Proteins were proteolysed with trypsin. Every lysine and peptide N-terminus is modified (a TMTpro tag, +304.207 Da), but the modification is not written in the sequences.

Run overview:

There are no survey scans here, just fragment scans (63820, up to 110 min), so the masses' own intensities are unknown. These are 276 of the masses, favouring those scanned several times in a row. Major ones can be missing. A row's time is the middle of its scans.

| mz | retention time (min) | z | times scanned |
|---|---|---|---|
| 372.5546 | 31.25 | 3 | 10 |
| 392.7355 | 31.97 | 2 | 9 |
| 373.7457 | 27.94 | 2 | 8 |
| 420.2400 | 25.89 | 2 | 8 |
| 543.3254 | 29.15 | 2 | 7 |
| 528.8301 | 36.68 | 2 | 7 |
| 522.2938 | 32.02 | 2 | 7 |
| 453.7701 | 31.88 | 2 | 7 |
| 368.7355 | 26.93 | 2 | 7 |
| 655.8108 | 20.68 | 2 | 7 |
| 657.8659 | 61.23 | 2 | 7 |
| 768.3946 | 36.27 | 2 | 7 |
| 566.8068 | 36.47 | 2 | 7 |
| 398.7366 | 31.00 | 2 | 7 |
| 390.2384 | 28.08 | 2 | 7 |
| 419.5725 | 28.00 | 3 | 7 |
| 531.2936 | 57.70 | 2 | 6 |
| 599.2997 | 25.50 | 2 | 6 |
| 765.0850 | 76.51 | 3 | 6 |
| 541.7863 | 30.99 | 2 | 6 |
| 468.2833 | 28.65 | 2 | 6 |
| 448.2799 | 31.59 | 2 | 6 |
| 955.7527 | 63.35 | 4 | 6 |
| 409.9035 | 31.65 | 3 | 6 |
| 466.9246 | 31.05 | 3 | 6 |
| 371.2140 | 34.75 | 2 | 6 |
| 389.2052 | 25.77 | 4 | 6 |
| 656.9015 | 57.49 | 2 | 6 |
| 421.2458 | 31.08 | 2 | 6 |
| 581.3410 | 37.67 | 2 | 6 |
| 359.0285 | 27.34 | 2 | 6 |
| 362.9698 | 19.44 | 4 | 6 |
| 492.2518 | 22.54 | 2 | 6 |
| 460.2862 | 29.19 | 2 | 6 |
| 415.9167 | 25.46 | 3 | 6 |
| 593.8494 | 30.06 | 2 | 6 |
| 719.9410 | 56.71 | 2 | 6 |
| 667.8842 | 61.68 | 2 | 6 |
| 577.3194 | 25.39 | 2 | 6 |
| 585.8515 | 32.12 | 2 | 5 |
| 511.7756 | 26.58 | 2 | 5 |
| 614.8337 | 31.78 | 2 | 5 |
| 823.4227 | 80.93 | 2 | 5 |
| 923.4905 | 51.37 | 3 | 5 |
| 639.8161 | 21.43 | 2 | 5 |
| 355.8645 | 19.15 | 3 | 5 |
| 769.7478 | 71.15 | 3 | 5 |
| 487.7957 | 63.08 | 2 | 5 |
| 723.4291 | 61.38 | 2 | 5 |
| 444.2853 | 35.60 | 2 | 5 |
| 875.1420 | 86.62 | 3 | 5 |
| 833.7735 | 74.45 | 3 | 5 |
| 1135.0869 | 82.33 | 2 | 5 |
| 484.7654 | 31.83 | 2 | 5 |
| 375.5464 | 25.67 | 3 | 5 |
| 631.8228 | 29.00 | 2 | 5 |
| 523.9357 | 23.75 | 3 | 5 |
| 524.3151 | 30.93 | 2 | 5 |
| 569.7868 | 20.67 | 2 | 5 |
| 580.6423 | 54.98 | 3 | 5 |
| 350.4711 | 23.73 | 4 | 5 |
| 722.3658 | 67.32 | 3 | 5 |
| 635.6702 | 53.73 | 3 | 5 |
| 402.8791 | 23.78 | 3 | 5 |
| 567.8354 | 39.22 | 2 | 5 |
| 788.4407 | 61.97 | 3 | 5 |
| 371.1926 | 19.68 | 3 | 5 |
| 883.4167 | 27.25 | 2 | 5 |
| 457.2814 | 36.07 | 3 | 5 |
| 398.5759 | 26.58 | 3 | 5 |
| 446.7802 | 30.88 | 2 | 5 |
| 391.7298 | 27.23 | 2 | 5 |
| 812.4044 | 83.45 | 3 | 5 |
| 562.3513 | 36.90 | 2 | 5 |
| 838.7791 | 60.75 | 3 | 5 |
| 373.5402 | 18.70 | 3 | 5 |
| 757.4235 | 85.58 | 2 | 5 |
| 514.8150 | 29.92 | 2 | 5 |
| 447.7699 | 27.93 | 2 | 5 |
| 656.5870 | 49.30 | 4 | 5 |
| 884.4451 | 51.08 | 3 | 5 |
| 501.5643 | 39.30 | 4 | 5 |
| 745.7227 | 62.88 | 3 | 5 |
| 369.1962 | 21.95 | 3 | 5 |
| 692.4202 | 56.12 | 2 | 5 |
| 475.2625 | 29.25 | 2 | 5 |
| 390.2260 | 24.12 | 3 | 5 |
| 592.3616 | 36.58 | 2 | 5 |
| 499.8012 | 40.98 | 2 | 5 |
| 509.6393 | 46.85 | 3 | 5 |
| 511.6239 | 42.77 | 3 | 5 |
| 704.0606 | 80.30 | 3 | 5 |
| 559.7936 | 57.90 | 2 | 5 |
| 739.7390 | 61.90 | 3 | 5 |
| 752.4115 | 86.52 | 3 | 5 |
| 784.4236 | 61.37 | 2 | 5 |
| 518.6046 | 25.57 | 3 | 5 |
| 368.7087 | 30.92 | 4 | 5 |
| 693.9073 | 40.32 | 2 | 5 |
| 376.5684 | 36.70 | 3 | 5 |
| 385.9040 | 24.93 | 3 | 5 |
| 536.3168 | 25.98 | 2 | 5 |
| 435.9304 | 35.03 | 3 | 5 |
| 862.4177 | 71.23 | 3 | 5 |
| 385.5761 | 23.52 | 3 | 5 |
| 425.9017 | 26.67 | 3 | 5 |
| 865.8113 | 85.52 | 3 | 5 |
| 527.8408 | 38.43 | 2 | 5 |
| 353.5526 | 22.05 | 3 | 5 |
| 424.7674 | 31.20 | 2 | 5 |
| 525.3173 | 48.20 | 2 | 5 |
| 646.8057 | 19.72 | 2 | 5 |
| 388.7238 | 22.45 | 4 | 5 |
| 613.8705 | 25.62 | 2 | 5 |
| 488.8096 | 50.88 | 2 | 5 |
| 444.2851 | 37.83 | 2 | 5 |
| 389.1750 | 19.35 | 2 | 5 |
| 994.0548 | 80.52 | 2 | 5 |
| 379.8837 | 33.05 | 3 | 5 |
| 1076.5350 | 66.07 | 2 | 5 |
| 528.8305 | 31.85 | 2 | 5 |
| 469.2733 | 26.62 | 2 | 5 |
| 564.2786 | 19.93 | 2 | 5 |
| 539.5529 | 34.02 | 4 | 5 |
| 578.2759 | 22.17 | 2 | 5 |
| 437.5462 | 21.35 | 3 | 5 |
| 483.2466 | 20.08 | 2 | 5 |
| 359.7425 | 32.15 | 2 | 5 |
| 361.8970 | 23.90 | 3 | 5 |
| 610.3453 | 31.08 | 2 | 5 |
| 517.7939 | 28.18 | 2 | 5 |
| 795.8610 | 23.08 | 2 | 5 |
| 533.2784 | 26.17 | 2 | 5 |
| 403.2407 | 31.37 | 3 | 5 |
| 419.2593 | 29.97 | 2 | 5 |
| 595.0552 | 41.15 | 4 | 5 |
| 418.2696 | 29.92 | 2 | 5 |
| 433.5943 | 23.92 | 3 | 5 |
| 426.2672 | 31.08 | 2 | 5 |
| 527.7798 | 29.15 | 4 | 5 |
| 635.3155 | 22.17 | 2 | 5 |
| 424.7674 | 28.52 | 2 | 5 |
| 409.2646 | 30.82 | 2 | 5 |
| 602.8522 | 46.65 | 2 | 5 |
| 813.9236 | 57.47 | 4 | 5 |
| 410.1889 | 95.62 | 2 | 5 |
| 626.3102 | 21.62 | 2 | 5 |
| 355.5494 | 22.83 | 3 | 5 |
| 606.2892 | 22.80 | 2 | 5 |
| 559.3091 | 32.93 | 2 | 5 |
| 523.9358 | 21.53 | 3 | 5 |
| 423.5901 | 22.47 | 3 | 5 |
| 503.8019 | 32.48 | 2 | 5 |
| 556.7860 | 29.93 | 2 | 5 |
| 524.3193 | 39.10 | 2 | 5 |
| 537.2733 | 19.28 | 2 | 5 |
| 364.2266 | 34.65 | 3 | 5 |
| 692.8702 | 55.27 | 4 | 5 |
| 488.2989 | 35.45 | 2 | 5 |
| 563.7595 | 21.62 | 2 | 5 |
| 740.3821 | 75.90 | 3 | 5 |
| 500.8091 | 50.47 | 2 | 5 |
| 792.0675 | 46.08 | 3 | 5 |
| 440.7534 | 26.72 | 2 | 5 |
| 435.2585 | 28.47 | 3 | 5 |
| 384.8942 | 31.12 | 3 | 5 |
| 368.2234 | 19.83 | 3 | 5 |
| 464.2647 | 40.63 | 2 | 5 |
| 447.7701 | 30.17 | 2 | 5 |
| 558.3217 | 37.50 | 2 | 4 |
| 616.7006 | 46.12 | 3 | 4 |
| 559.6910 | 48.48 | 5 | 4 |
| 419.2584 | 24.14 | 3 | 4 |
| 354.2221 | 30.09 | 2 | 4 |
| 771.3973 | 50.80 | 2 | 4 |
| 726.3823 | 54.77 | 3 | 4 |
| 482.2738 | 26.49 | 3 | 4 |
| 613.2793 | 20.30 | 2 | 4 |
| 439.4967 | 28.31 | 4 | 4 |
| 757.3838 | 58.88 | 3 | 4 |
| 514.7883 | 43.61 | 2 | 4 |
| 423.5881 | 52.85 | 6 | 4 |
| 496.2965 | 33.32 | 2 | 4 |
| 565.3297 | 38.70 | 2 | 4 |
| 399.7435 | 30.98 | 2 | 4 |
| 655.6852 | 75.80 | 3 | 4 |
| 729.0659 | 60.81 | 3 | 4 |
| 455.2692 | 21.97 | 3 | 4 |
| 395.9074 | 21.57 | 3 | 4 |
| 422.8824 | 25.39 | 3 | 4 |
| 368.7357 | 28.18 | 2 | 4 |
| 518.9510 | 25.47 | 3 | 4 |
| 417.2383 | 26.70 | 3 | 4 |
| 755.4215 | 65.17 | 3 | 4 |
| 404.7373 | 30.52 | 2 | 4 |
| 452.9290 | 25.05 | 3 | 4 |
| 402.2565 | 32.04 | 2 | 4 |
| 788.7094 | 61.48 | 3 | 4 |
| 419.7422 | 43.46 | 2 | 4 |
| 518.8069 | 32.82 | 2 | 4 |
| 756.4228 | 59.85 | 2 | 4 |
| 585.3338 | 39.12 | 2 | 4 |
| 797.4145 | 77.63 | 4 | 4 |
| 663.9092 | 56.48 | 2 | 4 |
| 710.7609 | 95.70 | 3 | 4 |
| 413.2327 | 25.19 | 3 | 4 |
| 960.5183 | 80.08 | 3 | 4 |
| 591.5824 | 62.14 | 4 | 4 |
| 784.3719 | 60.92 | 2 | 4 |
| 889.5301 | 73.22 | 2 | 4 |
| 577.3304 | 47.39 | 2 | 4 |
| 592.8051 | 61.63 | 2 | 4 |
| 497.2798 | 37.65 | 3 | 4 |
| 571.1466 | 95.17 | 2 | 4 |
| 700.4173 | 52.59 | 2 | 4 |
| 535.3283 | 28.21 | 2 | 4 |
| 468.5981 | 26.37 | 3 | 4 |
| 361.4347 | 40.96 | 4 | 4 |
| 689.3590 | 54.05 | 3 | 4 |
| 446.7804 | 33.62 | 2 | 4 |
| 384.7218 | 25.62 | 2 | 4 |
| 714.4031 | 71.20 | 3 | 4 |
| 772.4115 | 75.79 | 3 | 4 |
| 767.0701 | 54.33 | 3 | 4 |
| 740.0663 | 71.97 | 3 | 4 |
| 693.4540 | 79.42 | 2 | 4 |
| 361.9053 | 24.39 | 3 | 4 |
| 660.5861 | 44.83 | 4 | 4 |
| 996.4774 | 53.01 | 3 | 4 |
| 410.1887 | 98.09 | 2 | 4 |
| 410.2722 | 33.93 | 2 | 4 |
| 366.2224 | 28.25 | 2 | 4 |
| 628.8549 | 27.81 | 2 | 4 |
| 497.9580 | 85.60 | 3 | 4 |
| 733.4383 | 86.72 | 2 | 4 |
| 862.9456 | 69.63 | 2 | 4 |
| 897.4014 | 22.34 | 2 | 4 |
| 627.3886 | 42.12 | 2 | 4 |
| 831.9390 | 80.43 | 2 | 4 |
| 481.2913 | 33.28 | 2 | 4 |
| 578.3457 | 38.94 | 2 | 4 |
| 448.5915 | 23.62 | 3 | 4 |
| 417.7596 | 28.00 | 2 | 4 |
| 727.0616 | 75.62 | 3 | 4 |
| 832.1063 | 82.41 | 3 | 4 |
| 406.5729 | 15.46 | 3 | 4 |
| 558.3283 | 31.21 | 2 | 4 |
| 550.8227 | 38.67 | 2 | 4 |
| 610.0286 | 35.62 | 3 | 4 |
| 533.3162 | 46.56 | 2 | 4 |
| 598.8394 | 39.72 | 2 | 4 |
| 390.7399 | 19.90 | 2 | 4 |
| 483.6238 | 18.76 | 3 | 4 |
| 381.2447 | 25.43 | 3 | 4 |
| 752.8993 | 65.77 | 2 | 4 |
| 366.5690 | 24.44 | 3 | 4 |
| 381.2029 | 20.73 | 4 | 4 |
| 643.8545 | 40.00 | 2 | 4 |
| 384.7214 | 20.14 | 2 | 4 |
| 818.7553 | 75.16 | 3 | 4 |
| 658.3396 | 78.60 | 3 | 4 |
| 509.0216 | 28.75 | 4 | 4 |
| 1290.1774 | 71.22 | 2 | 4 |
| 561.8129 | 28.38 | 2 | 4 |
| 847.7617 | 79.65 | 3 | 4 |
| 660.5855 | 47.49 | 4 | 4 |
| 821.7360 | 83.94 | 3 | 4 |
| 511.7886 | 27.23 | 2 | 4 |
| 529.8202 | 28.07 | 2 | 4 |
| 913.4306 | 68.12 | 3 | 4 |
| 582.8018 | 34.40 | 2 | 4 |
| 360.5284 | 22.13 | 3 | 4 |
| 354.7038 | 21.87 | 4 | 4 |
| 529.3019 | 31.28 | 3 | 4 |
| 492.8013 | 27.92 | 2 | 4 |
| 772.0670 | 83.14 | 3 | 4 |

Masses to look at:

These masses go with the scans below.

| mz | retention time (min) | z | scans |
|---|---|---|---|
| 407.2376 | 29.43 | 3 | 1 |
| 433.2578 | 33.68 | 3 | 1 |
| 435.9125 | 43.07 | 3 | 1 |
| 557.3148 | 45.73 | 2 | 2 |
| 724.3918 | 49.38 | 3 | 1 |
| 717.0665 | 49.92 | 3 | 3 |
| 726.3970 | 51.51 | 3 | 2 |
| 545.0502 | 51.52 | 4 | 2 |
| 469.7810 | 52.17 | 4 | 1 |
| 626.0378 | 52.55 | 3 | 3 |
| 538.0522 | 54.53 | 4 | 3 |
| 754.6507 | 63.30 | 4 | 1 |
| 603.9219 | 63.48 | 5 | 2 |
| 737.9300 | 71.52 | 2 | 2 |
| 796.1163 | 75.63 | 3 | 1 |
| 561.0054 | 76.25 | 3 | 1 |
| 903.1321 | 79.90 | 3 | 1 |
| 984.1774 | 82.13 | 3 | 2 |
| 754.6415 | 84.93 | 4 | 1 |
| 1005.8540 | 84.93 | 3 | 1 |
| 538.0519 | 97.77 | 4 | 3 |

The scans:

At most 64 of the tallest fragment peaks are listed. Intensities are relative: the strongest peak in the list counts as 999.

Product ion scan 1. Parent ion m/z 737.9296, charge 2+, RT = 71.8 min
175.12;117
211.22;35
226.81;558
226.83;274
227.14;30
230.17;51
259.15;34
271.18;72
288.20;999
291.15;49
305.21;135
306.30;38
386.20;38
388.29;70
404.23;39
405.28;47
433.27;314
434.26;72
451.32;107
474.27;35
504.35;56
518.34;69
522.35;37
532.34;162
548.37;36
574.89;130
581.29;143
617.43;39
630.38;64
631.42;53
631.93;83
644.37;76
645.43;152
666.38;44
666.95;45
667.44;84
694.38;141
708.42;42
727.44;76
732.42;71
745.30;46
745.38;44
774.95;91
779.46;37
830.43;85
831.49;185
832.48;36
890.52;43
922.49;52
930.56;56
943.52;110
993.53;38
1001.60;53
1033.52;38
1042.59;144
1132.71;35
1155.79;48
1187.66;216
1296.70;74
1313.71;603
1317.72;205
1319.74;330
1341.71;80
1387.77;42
Peak annotations: [(175.12, "y1 +R"), (288.20, "y2 +L"), (474.27, "y4 +AD"), (644.37, "y6 +VA"), (830.43, "y8 +GQ[+0.9840]"), (943.52, "y9 +I"), (1042.59, "y10 +V"), (433.27, "b1 +Q"), (532.34, "b2 +V"), (645.43, "b3 +I"), (831.49, "b5 +GQ[+0.9840]"), (930.56, "b6 +V"), (1001.60, "b7 +A"), (1187.66, "b9 +AD"), (271.18, "y2-NH3"), (386.20, "y3-NH3"), (405.28, "a1"), (504.35, "a2"), (617.43, "a3"), (305.21, "intact tag")]
Putative IDs:
#1 QVIGQ[+0.9840]VAADLR, probability 0.98

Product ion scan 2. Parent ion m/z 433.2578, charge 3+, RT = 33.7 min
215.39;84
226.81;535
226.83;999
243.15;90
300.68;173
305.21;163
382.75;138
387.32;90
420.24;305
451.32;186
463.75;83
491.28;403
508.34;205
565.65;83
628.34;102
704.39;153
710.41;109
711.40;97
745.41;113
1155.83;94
Peak annotations: -
Putative IDs: none found

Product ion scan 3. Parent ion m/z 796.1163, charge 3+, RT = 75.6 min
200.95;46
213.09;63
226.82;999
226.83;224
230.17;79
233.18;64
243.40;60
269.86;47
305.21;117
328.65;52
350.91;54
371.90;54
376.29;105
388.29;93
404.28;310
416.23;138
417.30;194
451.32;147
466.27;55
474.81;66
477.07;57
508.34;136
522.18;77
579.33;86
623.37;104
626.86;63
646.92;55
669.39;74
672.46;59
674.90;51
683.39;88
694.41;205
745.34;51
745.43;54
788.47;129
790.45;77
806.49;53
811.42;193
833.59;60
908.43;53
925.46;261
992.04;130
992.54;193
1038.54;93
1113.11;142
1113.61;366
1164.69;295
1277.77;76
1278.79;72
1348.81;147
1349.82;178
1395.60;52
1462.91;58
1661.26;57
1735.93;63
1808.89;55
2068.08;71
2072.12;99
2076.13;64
Peak annotations: [(833.59, "y4"), (417.30, "y4^2"), (474.81, "y5^2 +D"), (1164.69, "y7 +SE"), (1277.77, "y8 +I"), (1348.81, "y9 +A"), (674.90, "y9^2"), (788.47, "y11^2 +NI"), (992.04, "y14^2 +YED"), (404.28, "b1 +V"), (811.42, "b4 +YED"), (925.46, "b5 +N"), (1038.54, "b6 +I"), (908.43, "b5-NH3"), (376.29, "a1"), (790.45, "precursor-NH3^3"), (522.18, "int(YEDN)"), (305.21, "intact tag"), (992.54, "y14^2 iso1"), (1349.82, "y9 iso1")]
Putative IDs:
#1 VYEDNIAISEDLIKR, probability 0.90

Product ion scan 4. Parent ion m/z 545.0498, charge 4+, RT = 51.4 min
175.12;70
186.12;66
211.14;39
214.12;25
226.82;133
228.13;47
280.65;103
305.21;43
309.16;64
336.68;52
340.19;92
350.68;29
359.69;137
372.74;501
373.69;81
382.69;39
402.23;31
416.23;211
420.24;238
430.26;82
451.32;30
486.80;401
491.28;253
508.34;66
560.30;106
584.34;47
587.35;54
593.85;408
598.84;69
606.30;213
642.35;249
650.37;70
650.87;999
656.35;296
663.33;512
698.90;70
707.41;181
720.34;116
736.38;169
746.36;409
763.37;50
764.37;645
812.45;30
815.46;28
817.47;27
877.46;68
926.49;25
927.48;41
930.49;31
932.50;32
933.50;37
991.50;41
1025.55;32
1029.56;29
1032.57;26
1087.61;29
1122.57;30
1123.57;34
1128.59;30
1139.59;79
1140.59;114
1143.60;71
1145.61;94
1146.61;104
Peak annotations: [(175.12, "y1 +R"), (372.74, "y3^2 +HK"), (430.26, "y4^2 +D"), (486.80, "y5^2 +I"), (1087.61, "y6 +D"), (593.85, "y7^2 +V"), (650.87, "y8^2 +N"), (707.41, "y9^2 +I"), (420.24, "b1 +D"), (491.28, "b2 +A"), (606.30, "b3 +S[+27.9949]"), (663.33, "b4 +G"), (764.37, "b5 +T"), (877.46, "b6 +I"), (991.50, "b7 +N"), (642.35, "y8-NH3^2"), (698.90, "y9-NH3^2"), (746.36, "b5-H2O"), (736.38, "a5"), (186.12, "int(NV-CO)"), (214.12, "int(NV)"), (228.13, "int(IN)"), (305.21, "intact tag")]
Putative IDs:
#1 DAS[+27.9949]GTINVDIDHKR, probability 0.90

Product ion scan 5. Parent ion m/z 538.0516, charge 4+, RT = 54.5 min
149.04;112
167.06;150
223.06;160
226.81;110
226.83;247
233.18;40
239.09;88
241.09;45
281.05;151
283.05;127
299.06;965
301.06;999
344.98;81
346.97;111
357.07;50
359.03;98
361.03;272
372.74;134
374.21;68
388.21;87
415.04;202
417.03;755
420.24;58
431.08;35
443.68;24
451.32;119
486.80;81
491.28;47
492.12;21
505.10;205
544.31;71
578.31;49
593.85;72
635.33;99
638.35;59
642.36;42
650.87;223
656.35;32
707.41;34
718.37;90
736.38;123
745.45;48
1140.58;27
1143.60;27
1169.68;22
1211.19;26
Compared with scan 4, this peptide measures about 27.99 Da lighter. Shared peaks include scan 4's b1, b2, y3^2, y5^2, y7^2, y8^2 and y9^2. Shifted by that mass: that scan's b3 to 578.31, b4 to 635.33, b5 to 736.38.
Peak annotations: [(372.74, "y3^2 +HKR"), (486.80, "y5^2 +ID"), (544.31, "y6^2 +D"), (593.85, "y7^2 +V"), (650.87, "y8^2 +N"), (707.41, "y9^2 +I"), (420.24, "b1 +D"), (491.28, "b2 +A"), (578.31, "b3 +S"), (635.33, "b4 +G"), (736.38, "b5 +T"), (642.36, "y8-NH3^2"), (718.37, "b5-H2O")]
Putative IDs:
#1 DASGTINVDIDHKR, probability 0.99

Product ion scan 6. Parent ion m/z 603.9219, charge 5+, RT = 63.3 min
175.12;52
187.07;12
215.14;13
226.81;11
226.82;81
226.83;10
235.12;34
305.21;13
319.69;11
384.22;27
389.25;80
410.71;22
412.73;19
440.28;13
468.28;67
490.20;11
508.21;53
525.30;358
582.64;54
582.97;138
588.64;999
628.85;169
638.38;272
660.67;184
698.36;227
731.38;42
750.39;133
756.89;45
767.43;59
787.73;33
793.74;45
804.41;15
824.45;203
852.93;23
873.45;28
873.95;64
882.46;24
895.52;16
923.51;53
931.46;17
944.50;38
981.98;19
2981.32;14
Peak annotations: [(175.12, "y1 +R"), (389.25, "y3 +TL"), (944.50, "y8"), (628.85, "y10^2 +RR"), (882.46, "y15^2"), (588.64, "y15^3"), (660.67, "y17^3 +TD"), (698.36, "y18^3 +I"), (731.38, "y19^3 +V"), (750.39, "y20^3 +G"), (468.28, "b1 +Y"), (525.30, "b2 +G"), (638.38, "b3 +L"), (767.43, "b4 +E"), (824.45, "b5 +G"), (923.51, "b6 +V"), (756.89, "y13-NH3^2"), (873.45, "y15-H2O^2"), (873.95, "y15-NH3^2"), (931.46, "y16-NH3^2"), (981.98, "y17-NH3^2"), (440.28, "a1"), (895.52, "a6"), (187.07, "int(EG)"), (215.14, "int(IT)"), (235.12, "int(PH)"), (508.21, "int(PHTGD)"), (305.21, "intact tag")]
Putative IDs:
#1 YGLEGVITDPHTGDRRPLTEDTLR, probability 0.99

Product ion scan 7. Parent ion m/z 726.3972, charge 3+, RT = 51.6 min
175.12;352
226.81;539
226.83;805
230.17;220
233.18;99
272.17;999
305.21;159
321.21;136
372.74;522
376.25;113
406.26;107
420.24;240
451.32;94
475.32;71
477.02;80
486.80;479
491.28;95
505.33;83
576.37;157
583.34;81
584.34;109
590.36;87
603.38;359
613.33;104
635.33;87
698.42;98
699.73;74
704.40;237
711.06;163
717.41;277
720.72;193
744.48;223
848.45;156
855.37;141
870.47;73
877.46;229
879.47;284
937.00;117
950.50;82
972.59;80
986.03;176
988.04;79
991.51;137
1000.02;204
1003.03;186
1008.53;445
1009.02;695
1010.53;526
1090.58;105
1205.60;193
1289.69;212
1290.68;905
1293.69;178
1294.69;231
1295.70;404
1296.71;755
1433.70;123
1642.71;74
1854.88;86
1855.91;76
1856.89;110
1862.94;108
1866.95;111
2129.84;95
The same neutral mass as scan 4, in a different charge state and at about the same time. A modification may sit on another residue here, which would move the fragments between the two sites. Shared peaks include that scan's b1, b2, b6, b7, y1, y3^2 and y5^2.
Peak annotations: [(175.12, "y1 +R"), (744.48, "y3 +HK"), (372.74, "y3^2"), (972.59, "y5 +ID"), (486.80, "y5^2"), (879.47, "y13^2"), (420.24, "b1 +D"), (491.28, "b2 +A"), (635.33, "b4 +SG"), (877.46, "b6 +T[+27.9949]I"), (991.51, "b7 +N"), (1090.58, "b8 +V"), (1205.60, "b9 +D"), (1433.70, "b11 +ID"), (870.47, "y13-H2O^2"), (720.72, "precursor-NH3^3"), (305.21, "intact tag")]
Putative IDs:
#1 DASGT[+27.9949]INVDIDHKR, probability 0.75
#2 DAS[+27.9949]GTINVDIDHKR, probability 0.10
Same sequence; the site is what is uncertain.

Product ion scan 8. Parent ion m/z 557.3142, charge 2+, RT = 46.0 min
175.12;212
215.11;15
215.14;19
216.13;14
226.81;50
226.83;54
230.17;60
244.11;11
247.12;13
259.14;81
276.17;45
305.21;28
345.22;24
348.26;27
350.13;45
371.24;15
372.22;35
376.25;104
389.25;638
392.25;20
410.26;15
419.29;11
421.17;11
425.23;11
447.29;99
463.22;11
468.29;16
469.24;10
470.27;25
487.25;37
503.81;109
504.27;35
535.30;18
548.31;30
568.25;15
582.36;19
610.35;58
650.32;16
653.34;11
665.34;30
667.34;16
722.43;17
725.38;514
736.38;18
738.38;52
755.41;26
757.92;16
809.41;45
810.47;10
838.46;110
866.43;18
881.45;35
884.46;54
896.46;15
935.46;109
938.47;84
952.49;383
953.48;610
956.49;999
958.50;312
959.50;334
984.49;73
Peak annotations: [(175.12, "y1 +R"), (276.17, "y2 +T"), (389.25, "y3 +L"), (504.27, "y4 +D"), (667.34, "y5 +Y"), (738.38, "y6 +A"), (376.25, "b1 +A"), (447.29, "b2 +A"), (610.35, "b3 +Y"), (725.38, "b4 +D"), (838.46, "b5 +L"), (259.14, "y2-NH3"), (371.24, "y3-H2O"), (372.22, "y3-NH3"), (487.25, "y4-NH3"), (650.32, "y5-NH3"), (348.26, "a1"), (419.29, "a2"), (582.36, "a3"), (810.47, "a5"), (548.31, "precursor-H2O^2"), (350.13, "int(AYD)"), (463.22, "int(AYDL)"), (305.21, "intact tag")]
Putative IDs:
#1 AAYDLTR, probability 0.99

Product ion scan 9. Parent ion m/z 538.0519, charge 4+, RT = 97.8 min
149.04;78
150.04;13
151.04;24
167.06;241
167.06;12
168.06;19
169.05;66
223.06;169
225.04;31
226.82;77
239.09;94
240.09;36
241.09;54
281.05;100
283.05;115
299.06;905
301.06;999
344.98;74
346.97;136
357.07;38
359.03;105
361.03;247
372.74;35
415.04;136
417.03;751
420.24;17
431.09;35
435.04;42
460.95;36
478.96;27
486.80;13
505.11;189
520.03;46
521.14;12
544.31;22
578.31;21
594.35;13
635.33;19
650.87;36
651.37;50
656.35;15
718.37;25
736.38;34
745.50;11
The same precursor as scan 5, but 43 min later. Recurring here: that scan's b1, b3, b4, b5, y3^2, y5^2, y6^2 and y8^2.
Peak annotations: [(372.74, "y3^2 +HKR"), (486.80, "y5^2 +ID"), (544.31, "y6^2 +D"), (650.87, "y8^2 +NV"), (420.24, "b1 +D"), (578.31, "b3 +AS"), (635.33, "b4 +G"), (736.38, "b5 +T"), (718.37, "b5-H2O"), (651.37, "y8^2 iso1")]
Putative IDs:
#1 DASGTINVDIDHKR, probability 0.90

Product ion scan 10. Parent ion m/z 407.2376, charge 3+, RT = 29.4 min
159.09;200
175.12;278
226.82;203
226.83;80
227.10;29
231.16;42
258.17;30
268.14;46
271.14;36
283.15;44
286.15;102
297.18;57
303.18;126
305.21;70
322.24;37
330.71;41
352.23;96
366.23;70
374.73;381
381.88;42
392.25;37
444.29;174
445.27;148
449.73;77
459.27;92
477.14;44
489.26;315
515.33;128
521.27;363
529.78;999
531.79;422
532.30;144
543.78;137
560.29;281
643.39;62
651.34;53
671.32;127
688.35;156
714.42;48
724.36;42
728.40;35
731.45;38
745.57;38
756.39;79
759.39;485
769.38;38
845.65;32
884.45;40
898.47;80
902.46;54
Peak annotations: [(175.12, "y1 +R"), (303.18, "y2 +Q"), (489.26, "y3 +W"), (560.29, "y4 +A"), (688.35, "y5 +Q"), (759.39, "y6 +A"), (231.16, "b1^2 +R"), (330.71, "b3^2 +AQ"), (731.45, "b4 +A"), (366.23, "b4^2"), (459.27, "b5^2 +W"), (286.15, "y2-NH3"), (671.32, "y5-NH3"), (515.33, "b2-NH3"), (258.17, "b2-NH3^2"), (643.39, "b3-NH3"), (714.42, "b4-NH3"), (271.14, "int(AQA)"), (159.09, "immonium W"), (305.21, "intact tag")]
Putative IDs:
#1 RAQAWQR, probability 0.99

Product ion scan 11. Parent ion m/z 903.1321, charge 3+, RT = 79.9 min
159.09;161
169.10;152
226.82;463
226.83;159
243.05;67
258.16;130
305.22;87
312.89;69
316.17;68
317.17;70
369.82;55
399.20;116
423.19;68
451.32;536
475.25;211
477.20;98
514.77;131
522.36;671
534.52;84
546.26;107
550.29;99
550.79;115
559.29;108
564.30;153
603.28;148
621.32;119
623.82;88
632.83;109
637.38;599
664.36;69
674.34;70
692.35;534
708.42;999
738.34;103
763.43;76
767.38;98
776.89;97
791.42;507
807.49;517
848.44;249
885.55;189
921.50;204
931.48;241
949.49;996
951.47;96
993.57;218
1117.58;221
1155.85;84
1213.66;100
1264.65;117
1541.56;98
Peak annotations: [(451.32, "y1 +K"), (522.36, "y2 +A"), (637.38, "y3 +D"), (708.42, "y4 +A"), (807.49, "y5 +V"), (993.57, "y6 +W"), (1213.66, "y8 +GY"), (564.30, "b3 +GSD"), (621.32, "b4 +G"), (692.35, "b5 +A"), (791.42, "b6 +V"), (848.44, "b7 +G"), (949.49, "b8 +T"), (1117.58, "b10 +PA"), (1264.65, "b11 +F"), (674.34, "b5-H2O"), (931.48, "b8-H2O"), (664.36, "a5"), (763.43, "a6"), (921.50, "a8"), (169.10, "int(PA)"), (316.17, "int(PAF)"), (546.26, "int(PAFTE)"), (603.28, "int(PAFTEG)"), (159.09, "immonium W")]
Putative IDs:
#1 GSDGAVGTPAFTEGYWVADAK, probability 0.99

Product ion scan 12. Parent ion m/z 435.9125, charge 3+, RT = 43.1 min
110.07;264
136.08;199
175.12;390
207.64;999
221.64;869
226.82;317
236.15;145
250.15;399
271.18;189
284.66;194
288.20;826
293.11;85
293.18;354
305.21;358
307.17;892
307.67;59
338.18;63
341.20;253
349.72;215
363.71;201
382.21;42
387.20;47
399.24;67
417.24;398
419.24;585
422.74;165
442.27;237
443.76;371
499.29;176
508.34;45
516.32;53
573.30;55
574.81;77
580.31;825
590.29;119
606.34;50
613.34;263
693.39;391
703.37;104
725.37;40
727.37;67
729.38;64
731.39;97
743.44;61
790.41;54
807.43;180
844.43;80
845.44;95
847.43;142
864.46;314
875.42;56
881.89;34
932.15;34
Peak annotations: [(175.12, "y1 +R"), (288.20, "y2 +I"), (417.24, "y3 +E"), (580.31, "y4 +Y"), (693.39, "y5 +L"), (807.43, "y6 +N"), (864.46, "y7 +G"), (442.27, "b1 +H"), (221.64, "b1^2"), (499.29, "b2 +G"), (250.15, "b2^2"), (613.34, "b3 +N"), (307.17, "b3^2"), (363.71, "b4^2 +L"), (271.18, "y2-NH3"), (399.24, "y3-H2O"), (790.41, "y6-NH3"), (847.43, "y7-NH3"), (293.11, "int(YE)"), (110.07, "immonium H"), (136.08, "immonium Y"), (305.21, "intact tag")]
Putative IDs:
#1 HGNLYEIR, probability 0.99

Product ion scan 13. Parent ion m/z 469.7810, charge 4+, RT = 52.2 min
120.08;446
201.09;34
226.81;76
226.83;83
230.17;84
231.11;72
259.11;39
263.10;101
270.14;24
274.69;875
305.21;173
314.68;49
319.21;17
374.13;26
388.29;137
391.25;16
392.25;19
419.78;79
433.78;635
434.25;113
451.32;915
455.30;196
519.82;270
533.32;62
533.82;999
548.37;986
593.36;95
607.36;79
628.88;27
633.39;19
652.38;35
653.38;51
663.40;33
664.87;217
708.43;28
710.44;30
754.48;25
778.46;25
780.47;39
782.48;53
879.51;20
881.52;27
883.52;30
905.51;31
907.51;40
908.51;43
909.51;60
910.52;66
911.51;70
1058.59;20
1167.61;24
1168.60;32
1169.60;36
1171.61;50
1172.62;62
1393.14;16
Peak annotations: [(451.32, "y1 +K"), (548.37, "y2 +P"), (274.69, "y2^2"), (663.40, "y3 +D"), (434.25, "b1 +E"), (433.78, "b2^2 +K"), (533.82, "b4^2 +AE"), (607.36, "b5^2 +F"), (664.87, "b6^2 +D"), (201.09, "int(AE)"), (263.10, "int(FD)"), (633.39, "int(KAE)"), (120.08, "immonium F"), (305.21, "intact tag")]
Putative IDs:
#1 EKAEFDPK, probability 0.98

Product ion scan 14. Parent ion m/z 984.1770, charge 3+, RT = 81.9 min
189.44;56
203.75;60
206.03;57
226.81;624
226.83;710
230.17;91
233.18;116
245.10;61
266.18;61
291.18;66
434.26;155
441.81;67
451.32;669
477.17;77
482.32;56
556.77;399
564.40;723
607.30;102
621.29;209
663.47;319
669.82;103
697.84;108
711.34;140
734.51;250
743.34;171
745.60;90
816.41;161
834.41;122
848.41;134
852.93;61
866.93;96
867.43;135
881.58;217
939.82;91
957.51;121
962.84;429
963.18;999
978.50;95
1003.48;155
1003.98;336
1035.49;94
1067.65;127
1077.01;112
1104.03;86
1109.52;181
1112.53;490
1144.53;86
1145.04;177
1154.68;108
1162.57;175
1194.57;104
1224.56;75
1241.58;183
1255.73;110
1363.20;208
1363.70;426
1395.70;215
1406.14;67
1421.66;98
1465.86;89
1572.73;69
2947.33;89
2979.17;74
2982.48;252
Peak annotations: [(451.32, "y1 +K"), (564.40, "y2 +L"), (663.47, "y3 +V"), (734.51, "y4 +A"), (881.58, "y5 +F"), (1067.65, "y7 +GE"), (1154.68, "y8 +S"), (1255.73, "y9 +T"), (1465.86, "y11 +PL"), (434.26, "b1 +E"), (1112.53, "b6"), (556.77, "b6^2"), (1241.58, "b7 +E"), (621.29, "b7^2"), (669.82, "b8^2 +P"), (743.34, "b9^2 +M[+15.9949]"), (848.41, "b11^2 +PL"), (1035.49, "b15^2"), (1144.53, "b17^2 +FA"), (1224.56, "b7-NH3"), (962.84, "precursor-CH4SO^3"), (978.50, "precursor-NH3^3"), (963.18, "precursor-CH4SO^3 iso1"), (1145.04, "b17^2 iso1")]
Putative IDs:
#1 EMFREDEPM[+15.9949]PLTSGEFAVLK, probability 0.99

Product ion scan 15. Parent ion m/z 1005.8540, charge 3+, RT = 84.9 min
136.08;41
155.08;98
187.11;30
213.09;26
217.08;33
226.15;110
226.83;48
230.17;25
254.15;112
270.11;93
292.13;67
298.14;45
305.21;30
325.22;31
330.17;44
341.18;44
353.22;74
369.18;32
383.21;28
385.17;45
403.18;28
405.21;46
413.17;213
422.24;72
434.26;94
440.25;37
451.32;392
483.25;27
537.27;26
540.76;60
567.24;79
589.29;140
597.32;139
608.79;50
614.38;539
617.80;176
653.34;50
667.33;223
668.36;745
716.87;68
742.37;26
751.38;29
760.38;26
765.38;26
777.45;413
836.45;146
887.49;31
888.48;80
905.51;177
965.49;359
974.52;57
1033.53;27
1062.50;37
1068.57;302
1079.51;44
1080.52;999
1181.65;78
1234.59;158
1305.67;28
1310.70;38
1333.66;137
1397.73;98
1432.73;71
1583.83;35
Peak annotations: [(451.32, "y1 +K"), (614.38, "y2 +Y"), (777.45, "y3 +Y"), (905.51, "y4 +Q"), (1068.57, "y5 +Y"), (1181.65, "y6 +I"), (1310.70, "y7 +E"), (1397.73, "y8 +S"), (1583.83, "y10 +SV"), (434.26, "b1 +E"), (597.32, "b2 +Y"), (668.36, "b3 +A"), (836.45, "b5 +PA"), (965.49, "b6 +E"), (1080.52, "b7 +D"), (1234.59, "b9 +PG"), (1333.66, "b10 +V"), (1432.73, "b11 +V"), (887.49, "y4-H2O"), (888.48, "y4-NH3"), (1062.50, "b7-H2O"), (1305.67, "a10"), (155.08, "int(PG)"), (187.11, "int(VS)"), (213.09, "int(DP)"), (217.08, "int(SE)"), (254.15, "int(PGV)"), (270.11, "int(DPG)"), (292.13, "int(YQ)"), (298.14, "int(PAE)"), (330.17, "int(SEI)"), (353.22, "int(PGVV)"), (369.18, "int(APAE)"), (403.18, "int(SVSE)"), (405.21, "int(IYQ)"), (413.17, "int(PAED)"), (440.25, "int(PGVVS)"), (567.24, "int(PAEDPG)"), (136.08, "immonium Y"), (305.21, "intact tag")]
Putative IDs:
#1 EYAPAEDPGVVSVSEIYQYYK, probability 0.99

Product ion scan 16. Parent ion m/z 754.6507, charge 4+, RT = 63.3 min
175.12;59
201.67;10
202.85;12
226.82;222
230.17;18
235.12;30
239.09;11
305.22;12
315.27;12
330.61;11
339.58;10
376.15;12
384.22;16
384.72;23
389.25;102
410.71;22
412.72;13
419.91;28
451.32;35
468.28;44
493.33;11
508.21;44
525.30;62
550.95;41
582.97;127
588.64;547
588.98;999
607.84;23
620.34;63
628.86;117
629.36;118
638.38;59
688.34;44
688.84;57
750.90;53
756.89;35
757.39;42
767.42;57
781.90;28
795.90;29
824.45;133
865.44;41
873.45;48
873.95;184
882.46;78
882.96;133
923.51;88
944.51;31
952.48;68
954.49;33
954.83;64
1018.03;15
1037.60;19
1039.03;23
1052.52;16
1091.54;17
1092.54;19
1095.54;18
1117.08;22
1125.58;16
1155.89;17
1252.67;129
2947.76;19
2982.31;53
The same neutral mass as scan 6, at another charge and at about the same time. Recurring here: scan 6's b5, b6, y1, y3, y8, y10^2, y15^2 and y15^3.
Peak annotations: [(175.12, "y1 +R"), (389.25, "y3 +TL"), (944.51, "y8"), (628.86, "y10^2 +RR"), (882.46, "y15^2"), (588.64, "y15^3"), (468.28, "b1 +Y"), (525.30, "b2 +G"), (638.38, "b3 +L"), (767.42, "b4 +E"), (824.45, "b5 +G"), (923.51, "b6 +V"), (1252.67, "b9 +ITD"), (620.34, "y10-NH3^2"), (756.89, "y13-NH3^2"), (873.45, "y15-H2O^2"), (873.95, "y15-NH3^2"), (235.12, "int(PH)"), (508.21, "int(PHTGD)"), (305.22, "intact tag"), (588.98, "y15^3 iso1"), (629.36, "y10^2 iso1"), (757.39, "y13-NH3^2 iso1"), (882.96, "y15^2 iso1")]
Putative IDs:
#1 YGLEGVITDPHTGDRRPLTEDTLR, probability 0.90

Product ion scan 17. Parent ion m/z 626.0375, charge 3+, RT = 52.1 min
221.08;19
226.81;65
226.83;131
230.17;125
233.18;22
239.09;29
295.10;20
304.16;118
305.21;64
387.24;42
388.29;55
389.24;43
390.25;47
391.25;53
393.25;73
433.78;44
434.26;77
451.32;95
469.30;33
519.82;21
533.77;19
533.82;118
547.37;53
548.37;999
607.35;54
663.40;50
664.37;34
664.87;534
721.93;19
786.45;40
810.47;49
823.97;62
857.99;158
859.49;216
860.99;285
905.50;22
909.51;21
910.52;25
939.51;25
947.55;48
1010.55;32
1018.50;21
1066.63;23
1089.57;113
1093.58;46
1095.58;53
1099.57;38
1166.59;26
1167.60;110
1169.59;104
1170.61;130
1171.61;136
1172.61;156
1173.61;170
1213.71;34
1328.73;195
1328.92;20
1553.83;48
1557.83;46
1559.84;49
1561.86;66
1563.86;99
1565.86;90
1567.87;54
The same neutral mass as scan 13, at another charge and at about the same time. The peaks in common include that scan's b1, b2^2, b4^2, b5^2, b6^2, y1, y2 and y3.
Peak annotations: [(451.32, "y1 +K"), (548.37, "y2 +P"), (663.40, "y3 +D"), (810.47, "y4 +F"), (939.51, "y5 +E"), (1010.55, "y6 +A"), (721.93, "y7^2 +K"), (434.26, "b1 +E"), (433.78, "b2^2 +K"), (469.30, "b3^2 +A"), (1066.63, "b4 +E"), (533.82, "b4^2"), (1213.71, "b5 +F"), (607.35, "b5^2"), (1328.73, "b6 +D"), (664.87, "b6^2"), (305.21, "intact tag")]
Putative IDs:
#1 EKAEFDPK, probability 0.99

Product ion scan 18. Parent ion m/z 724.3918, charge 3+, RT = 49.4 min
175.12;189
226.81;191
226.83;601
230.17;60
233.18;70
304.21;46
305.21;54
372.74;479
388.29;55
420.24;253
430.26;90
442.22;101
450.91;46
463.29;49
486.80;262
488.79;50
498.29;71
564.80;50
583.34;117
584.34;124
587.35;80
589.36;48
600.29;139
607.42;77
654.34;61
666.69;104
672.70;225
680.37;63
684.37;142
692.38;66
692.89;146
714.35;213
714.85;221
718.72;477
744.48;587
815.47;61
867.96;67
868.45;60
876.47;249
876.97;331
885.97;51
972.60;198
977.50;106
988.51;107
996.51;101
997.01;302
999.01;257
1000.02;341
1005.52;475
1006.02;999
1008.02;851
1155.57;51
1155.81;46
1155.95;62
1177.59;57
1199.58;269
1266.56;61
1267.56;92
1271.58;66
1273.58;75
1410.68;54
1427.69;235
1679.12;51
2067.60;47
Peak annotations: [(175.12, "y1 +R"), (607.42, "y2 +K"), (304.21, "y2^2"), (744.48, "y3 +H"), (372.74, "y3^2"), (430.26, "y4^2 +D"), (972.60, "y5 +I"), (486.80, "y5^2"), (876.47, "y13^2"), (420.24, "b1 +D"), (1199.58, "b9"), (1427.69, "b11 +ID"), (867.96, "y13-NH3^2"), (1410.68, "b11-NH3"), (463.29, "a2"), (718.72, "precursor-NH3^3"), (305.21, "intact tag"), (876.97, "y13^2 iso1")]
Putative IDs:
#1 DASGTINVDIDHKR with a sodium ion in place of a proton (+21.982 Da) (unlocalised), probability 0.40

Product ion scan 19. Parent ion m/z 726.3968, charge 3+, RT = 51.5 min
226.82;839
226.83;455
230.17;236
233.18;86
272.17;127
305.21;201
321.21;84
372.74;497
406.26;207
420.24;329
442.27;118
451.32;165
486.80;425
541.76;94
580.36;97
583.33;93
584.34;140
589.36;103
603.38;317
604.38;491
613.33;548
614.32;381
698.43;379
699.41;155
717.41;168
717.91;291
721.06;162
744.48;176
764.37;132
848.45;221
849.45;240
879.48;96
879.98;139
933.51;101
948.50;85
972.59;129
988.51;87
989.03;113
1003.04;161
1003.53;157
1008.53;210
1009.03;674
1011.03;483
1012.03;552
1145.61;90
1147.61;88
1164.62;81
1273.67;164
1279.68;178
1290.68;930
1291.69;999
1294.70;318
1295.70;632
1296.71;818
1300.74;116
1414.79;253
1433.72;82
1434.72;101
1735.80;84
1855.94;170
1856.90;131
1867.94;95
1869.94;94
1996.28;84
Peak annotations: [(744.48, "y3 +HKR"), (372.74, "y3^2"), (972.59, "y5 +ID"), (486.80, "y5^2"), (1300.74, "y8 +NVD"), (879.48, "y13^2"), (420.24, "b1 +D"), (764.37, "b5"), (1433.72, "b11"), (305.21, "intact tag"), (879.98, "y13^2 iso1"), (1434.72, "b11 iso1")]
Putative IDs:
#1 DAS[+27.9949]GTINVDIDHKR, probability 0.15
#2 DASGT[+27.9949]INVDIDHKR, probability 0.10
Same sequence; the site is what is uncertain.

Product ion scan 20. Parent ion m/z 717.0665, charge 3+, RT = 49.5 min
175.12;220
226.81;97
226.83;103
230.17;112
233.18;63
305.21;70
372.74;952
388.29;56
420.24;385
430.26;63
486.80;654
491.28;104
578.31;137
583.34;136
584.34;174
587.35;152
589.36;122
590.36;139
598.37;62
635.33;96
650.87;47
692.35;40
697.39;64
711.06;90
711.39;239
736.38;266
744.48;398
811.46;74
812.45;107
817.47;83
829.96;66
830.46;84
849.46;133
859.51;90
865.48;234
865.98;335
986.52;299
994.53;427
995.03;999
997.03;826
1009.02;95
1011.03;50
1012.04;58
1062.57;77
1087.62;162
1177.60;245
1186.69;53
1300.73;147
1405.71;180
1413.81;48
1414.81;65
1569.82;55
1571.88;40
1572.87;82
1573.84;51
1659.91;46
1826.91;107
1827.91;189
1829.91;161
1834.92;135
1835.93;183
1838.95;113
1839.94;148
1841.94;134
Same neutral mass as scan 5, at another charge, but 5 min earlier. Recurring here: scan 5's b1, b2, b3, b4, b5, y3^2, y5^2 and y8^2.
Peak annotations: [(175.12, "y1 +R"), (744.48, "y3 +HK"), (372.74, "y3^2"), (859.51, "y4 +D"), (430.26, "y4^2"), (486.80, "y5^2 +I"), (1087.62, "y6 +D"), (1186.69, "y7 +V"), (1300.73, "y8 +N"), (650.87, "y8^2"), (1413.81, "y9 +I"), (1571.88, "y11 +GT"), (829.96, "y12^2 +S"), (865.48, "y13^2 +A"), (420.24, "b1 +D"), (491.28, "b2 +A"), (578.31, "b3 +S"), (635.33, "b4 +G"), (736.38, "b5 +T"), (849.46, "b6 +I"), (1062.57, "b8 +NV"), (1177.60, "b9 +D"), (1405.71, "b11 +ID"), (711.06, "precursor-H2O^3"), (711.39, "precursor-NH3^3"), (305.21, "intact tag"), (830.46, "y12^2 iso1"), (865.98, "y13^2 iso1"), (1414.81, "y9 iso1")]
Putative IDs:
#1 DASGTINVDIDHKR, probability 0.99

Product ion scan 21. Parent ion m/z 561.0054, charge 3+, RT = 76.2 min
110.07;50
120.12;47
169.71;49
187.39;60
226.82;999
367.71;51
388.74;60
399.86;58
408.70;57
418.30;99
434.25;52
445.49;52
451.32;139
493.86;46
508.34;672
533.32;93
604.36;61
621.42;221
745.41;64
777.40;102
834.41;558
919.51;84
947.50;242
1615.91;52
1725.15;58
Peak annotations: [(451.32, "y1 +K"), (508.34, "y2 +G"), (621.42, "y3 +I"), (418.30, "b1 +L"), (777.40, "b4 +EDD"), (834.41, "b5 +G"), (947.50, "b6 +I"), (919.51, "a6")]
Putative IDs:
#1 LEDDGILIGK, probability 0.50
#2 LEDDGILLGK, probability 0.50
These differ only by I and L, which have the same mass.

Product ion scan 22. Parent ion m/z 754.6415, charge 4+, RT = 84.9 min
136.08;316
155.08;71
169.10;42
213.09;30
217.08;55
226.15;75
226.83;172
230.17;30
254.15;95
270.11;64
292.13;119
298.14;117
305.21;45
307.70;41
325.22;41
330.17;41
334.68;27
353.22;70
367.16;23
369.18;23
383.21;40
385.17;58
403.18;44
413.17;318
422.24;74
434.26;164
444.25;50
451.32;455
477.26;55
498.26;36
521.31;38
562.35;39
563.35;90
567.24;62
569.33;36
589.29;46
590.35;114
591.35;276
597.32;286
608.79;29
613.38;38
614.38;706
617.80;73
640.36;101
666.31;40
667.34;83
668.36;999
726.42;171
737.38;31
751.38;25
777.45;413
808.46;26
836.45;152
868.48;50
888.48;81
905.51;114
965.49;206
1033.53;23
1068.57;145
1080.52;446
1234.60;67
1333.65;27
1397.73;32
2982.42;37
Same neutral mass as scan 15, in a different charge state and at about the same time. The peaks in common include scan 15's b9, b10, y1, y2, y3, y4, y5 and y8.
Peak annotations: [(451.32, "y1 +K"), (614.38, "y2 +Y"), (307.70, "y2^2"), (777.45, "y3 +Y"), (905.51, "y4 +Q"), (1068.57, "y5 +Y"), (1397.73, "y8 +SEI"), (434.26, "b1 +E"), (597.32, "b2 +Y"), (668.36, "b3 +A"), (836.45, "b5 +PA"), (965.49, "b6 +E"), (1080.52, "b7 +D"), (1234.60, "b9 +PG"), (1333.65, "b10 +V"), (888.48, "y4-NH3"), (569.33, "a2"), (640.36, "a3"), (808.46, "a5"), (155.08, "int(PG)"), (169.10, "int(AP)"), (213.09, "int(DP)"), (217.08, "int(SE)"), (254.15, "int(PGV)"), (270.11, "int(DPG)"), (292.13, "int(YQ)"), (298.14, "int(PAE)"), (330.17, "int(SEI)"), (353.22, "int(PGVV)"), (369.18, "int(APAE)"), (403.18, "int(SVSE)"), (413.17, "int(PAED)"), (567.24, "int(PAEDPG)"), (136.08, "immonium Y"), (305.21, "intact tag")]
Putative IDs:
#1 EYAPAEDPGVVSVSEIYQYYK, probability 0.99

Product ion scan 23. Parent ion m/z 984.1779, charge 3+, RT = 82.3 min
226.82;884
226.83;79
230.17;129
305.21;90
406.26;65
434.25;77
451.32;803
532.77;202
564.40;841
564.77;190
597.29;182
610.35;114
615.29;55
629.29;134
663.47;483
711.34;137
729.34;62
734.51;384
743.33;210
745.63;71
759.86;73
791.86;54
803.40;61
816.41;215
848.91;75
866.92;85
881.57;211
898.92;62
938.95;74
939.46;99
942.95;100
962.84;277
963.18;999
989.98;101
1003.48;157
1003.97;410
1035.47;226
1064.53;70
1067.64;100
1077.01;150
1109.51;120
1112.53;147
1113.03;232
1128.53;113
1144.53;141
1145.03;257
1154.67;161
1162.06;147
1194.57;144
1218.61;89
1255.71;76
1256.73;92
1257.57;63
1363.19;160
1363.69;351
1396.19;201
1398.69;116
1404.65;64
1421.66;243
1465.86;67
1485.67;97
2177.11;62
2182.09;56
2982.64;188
Same precursor as scan 14 and at about the same time. A modification may sit on another residue here, which would move the fragments between the two sites. The peaks in common include that scan's y2, y3, y4, y5, y7, y8, y9 and y11.
Peak annotations: [(451.32, "y1 +K"), (564.40, "y2 +L"), (663.47, "y3 +V"), (734.51, "y4 +A"), (881.57, "y5 +F"), (1067.64, "y7 +GE"), (1154.67, "y8 +S"), (1255.71, "y9 +T"), (1465.86, "y11 +PL"), (434.25, "b1 +E"), (1128.53, "b6"), (564.77, "b6^2"), (1257.57, "b7 +E"), (629.29, "b7^2"), (1485.67, "b9 +PM"), (743.33, "b9^2"), (791.86, "b10^2 +P"), (898.92, "b12^2 +LT"), (1035.47, "b15^2 +SGE"), (1144.53, "b17^2 +FA"), (1064.53, "b6-CH4SO"), (1421.66, "b9-CH4SO"), (406.26, "a1"), (962.84, "precursor-CH4SO^3"), (305.21, "intact tag"), (1145.03, "b17^2 iso1"), (1256.73, "y9 iso1")]
Putative IDs:
#1 EM[+15.9949]FREDEPMPLTSGEFAVLK, probability 0.99

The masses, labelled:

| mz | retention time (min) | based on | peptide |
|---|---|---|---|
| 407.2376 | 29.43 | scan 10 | RAQAWQR |
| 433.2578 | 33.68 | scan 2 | no label |
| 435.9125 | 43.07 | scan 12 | HGNLYEIR |
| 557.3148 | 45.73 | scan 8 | AAYDLTR |
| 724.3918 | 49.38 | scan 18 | DASGTINVDIDHKR plus a sodium ion in place of a proton (+21.982 Da), site not determined (only a guess) |
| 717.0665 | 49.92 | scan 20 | DASGTINVDIDHKR |
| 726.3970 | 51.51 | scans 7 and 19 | DASGT[+27.9949]INVDIDHKR (site uncertain) |
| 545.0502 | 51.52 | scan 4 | DAS[+27.9949]GTINVDIDHKR |
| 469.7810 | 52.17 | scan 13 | EKAEFDPK |
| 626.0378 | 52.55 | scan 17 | EKAEFDPK |
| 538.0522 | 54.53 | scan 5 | DASGTINVDIDHKR |
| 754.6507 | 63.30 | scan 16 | YGLEGVITDPHTGDRRPLTEDTLR |
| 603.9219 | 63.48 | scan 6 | YGLEGVITDPHTGDRRPLTEDTLR |
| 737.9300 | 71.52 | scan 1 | QVIGQ[+0.9840]VAADLR |
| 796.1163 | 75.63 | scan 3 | VYEDNIAISEDLIKR |
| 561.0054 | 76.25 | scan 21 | LEDDGILIGK (I or L uncertain) |
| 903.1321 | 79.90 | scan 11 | GSDGAVGTPAFTEGYWVADAK |
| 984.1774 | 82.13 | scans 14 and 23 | EM[+15.9949]FREDEPMPLTSGEFAVLK |
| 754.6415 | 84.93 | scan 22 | EYAPAEDPGVVSVSEIYQYYK |
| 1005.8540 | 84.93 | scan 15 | EYAPAEDPGVVSVSEIYQYYK |
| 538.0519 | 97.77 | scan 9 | DASGTINVDIDHKR |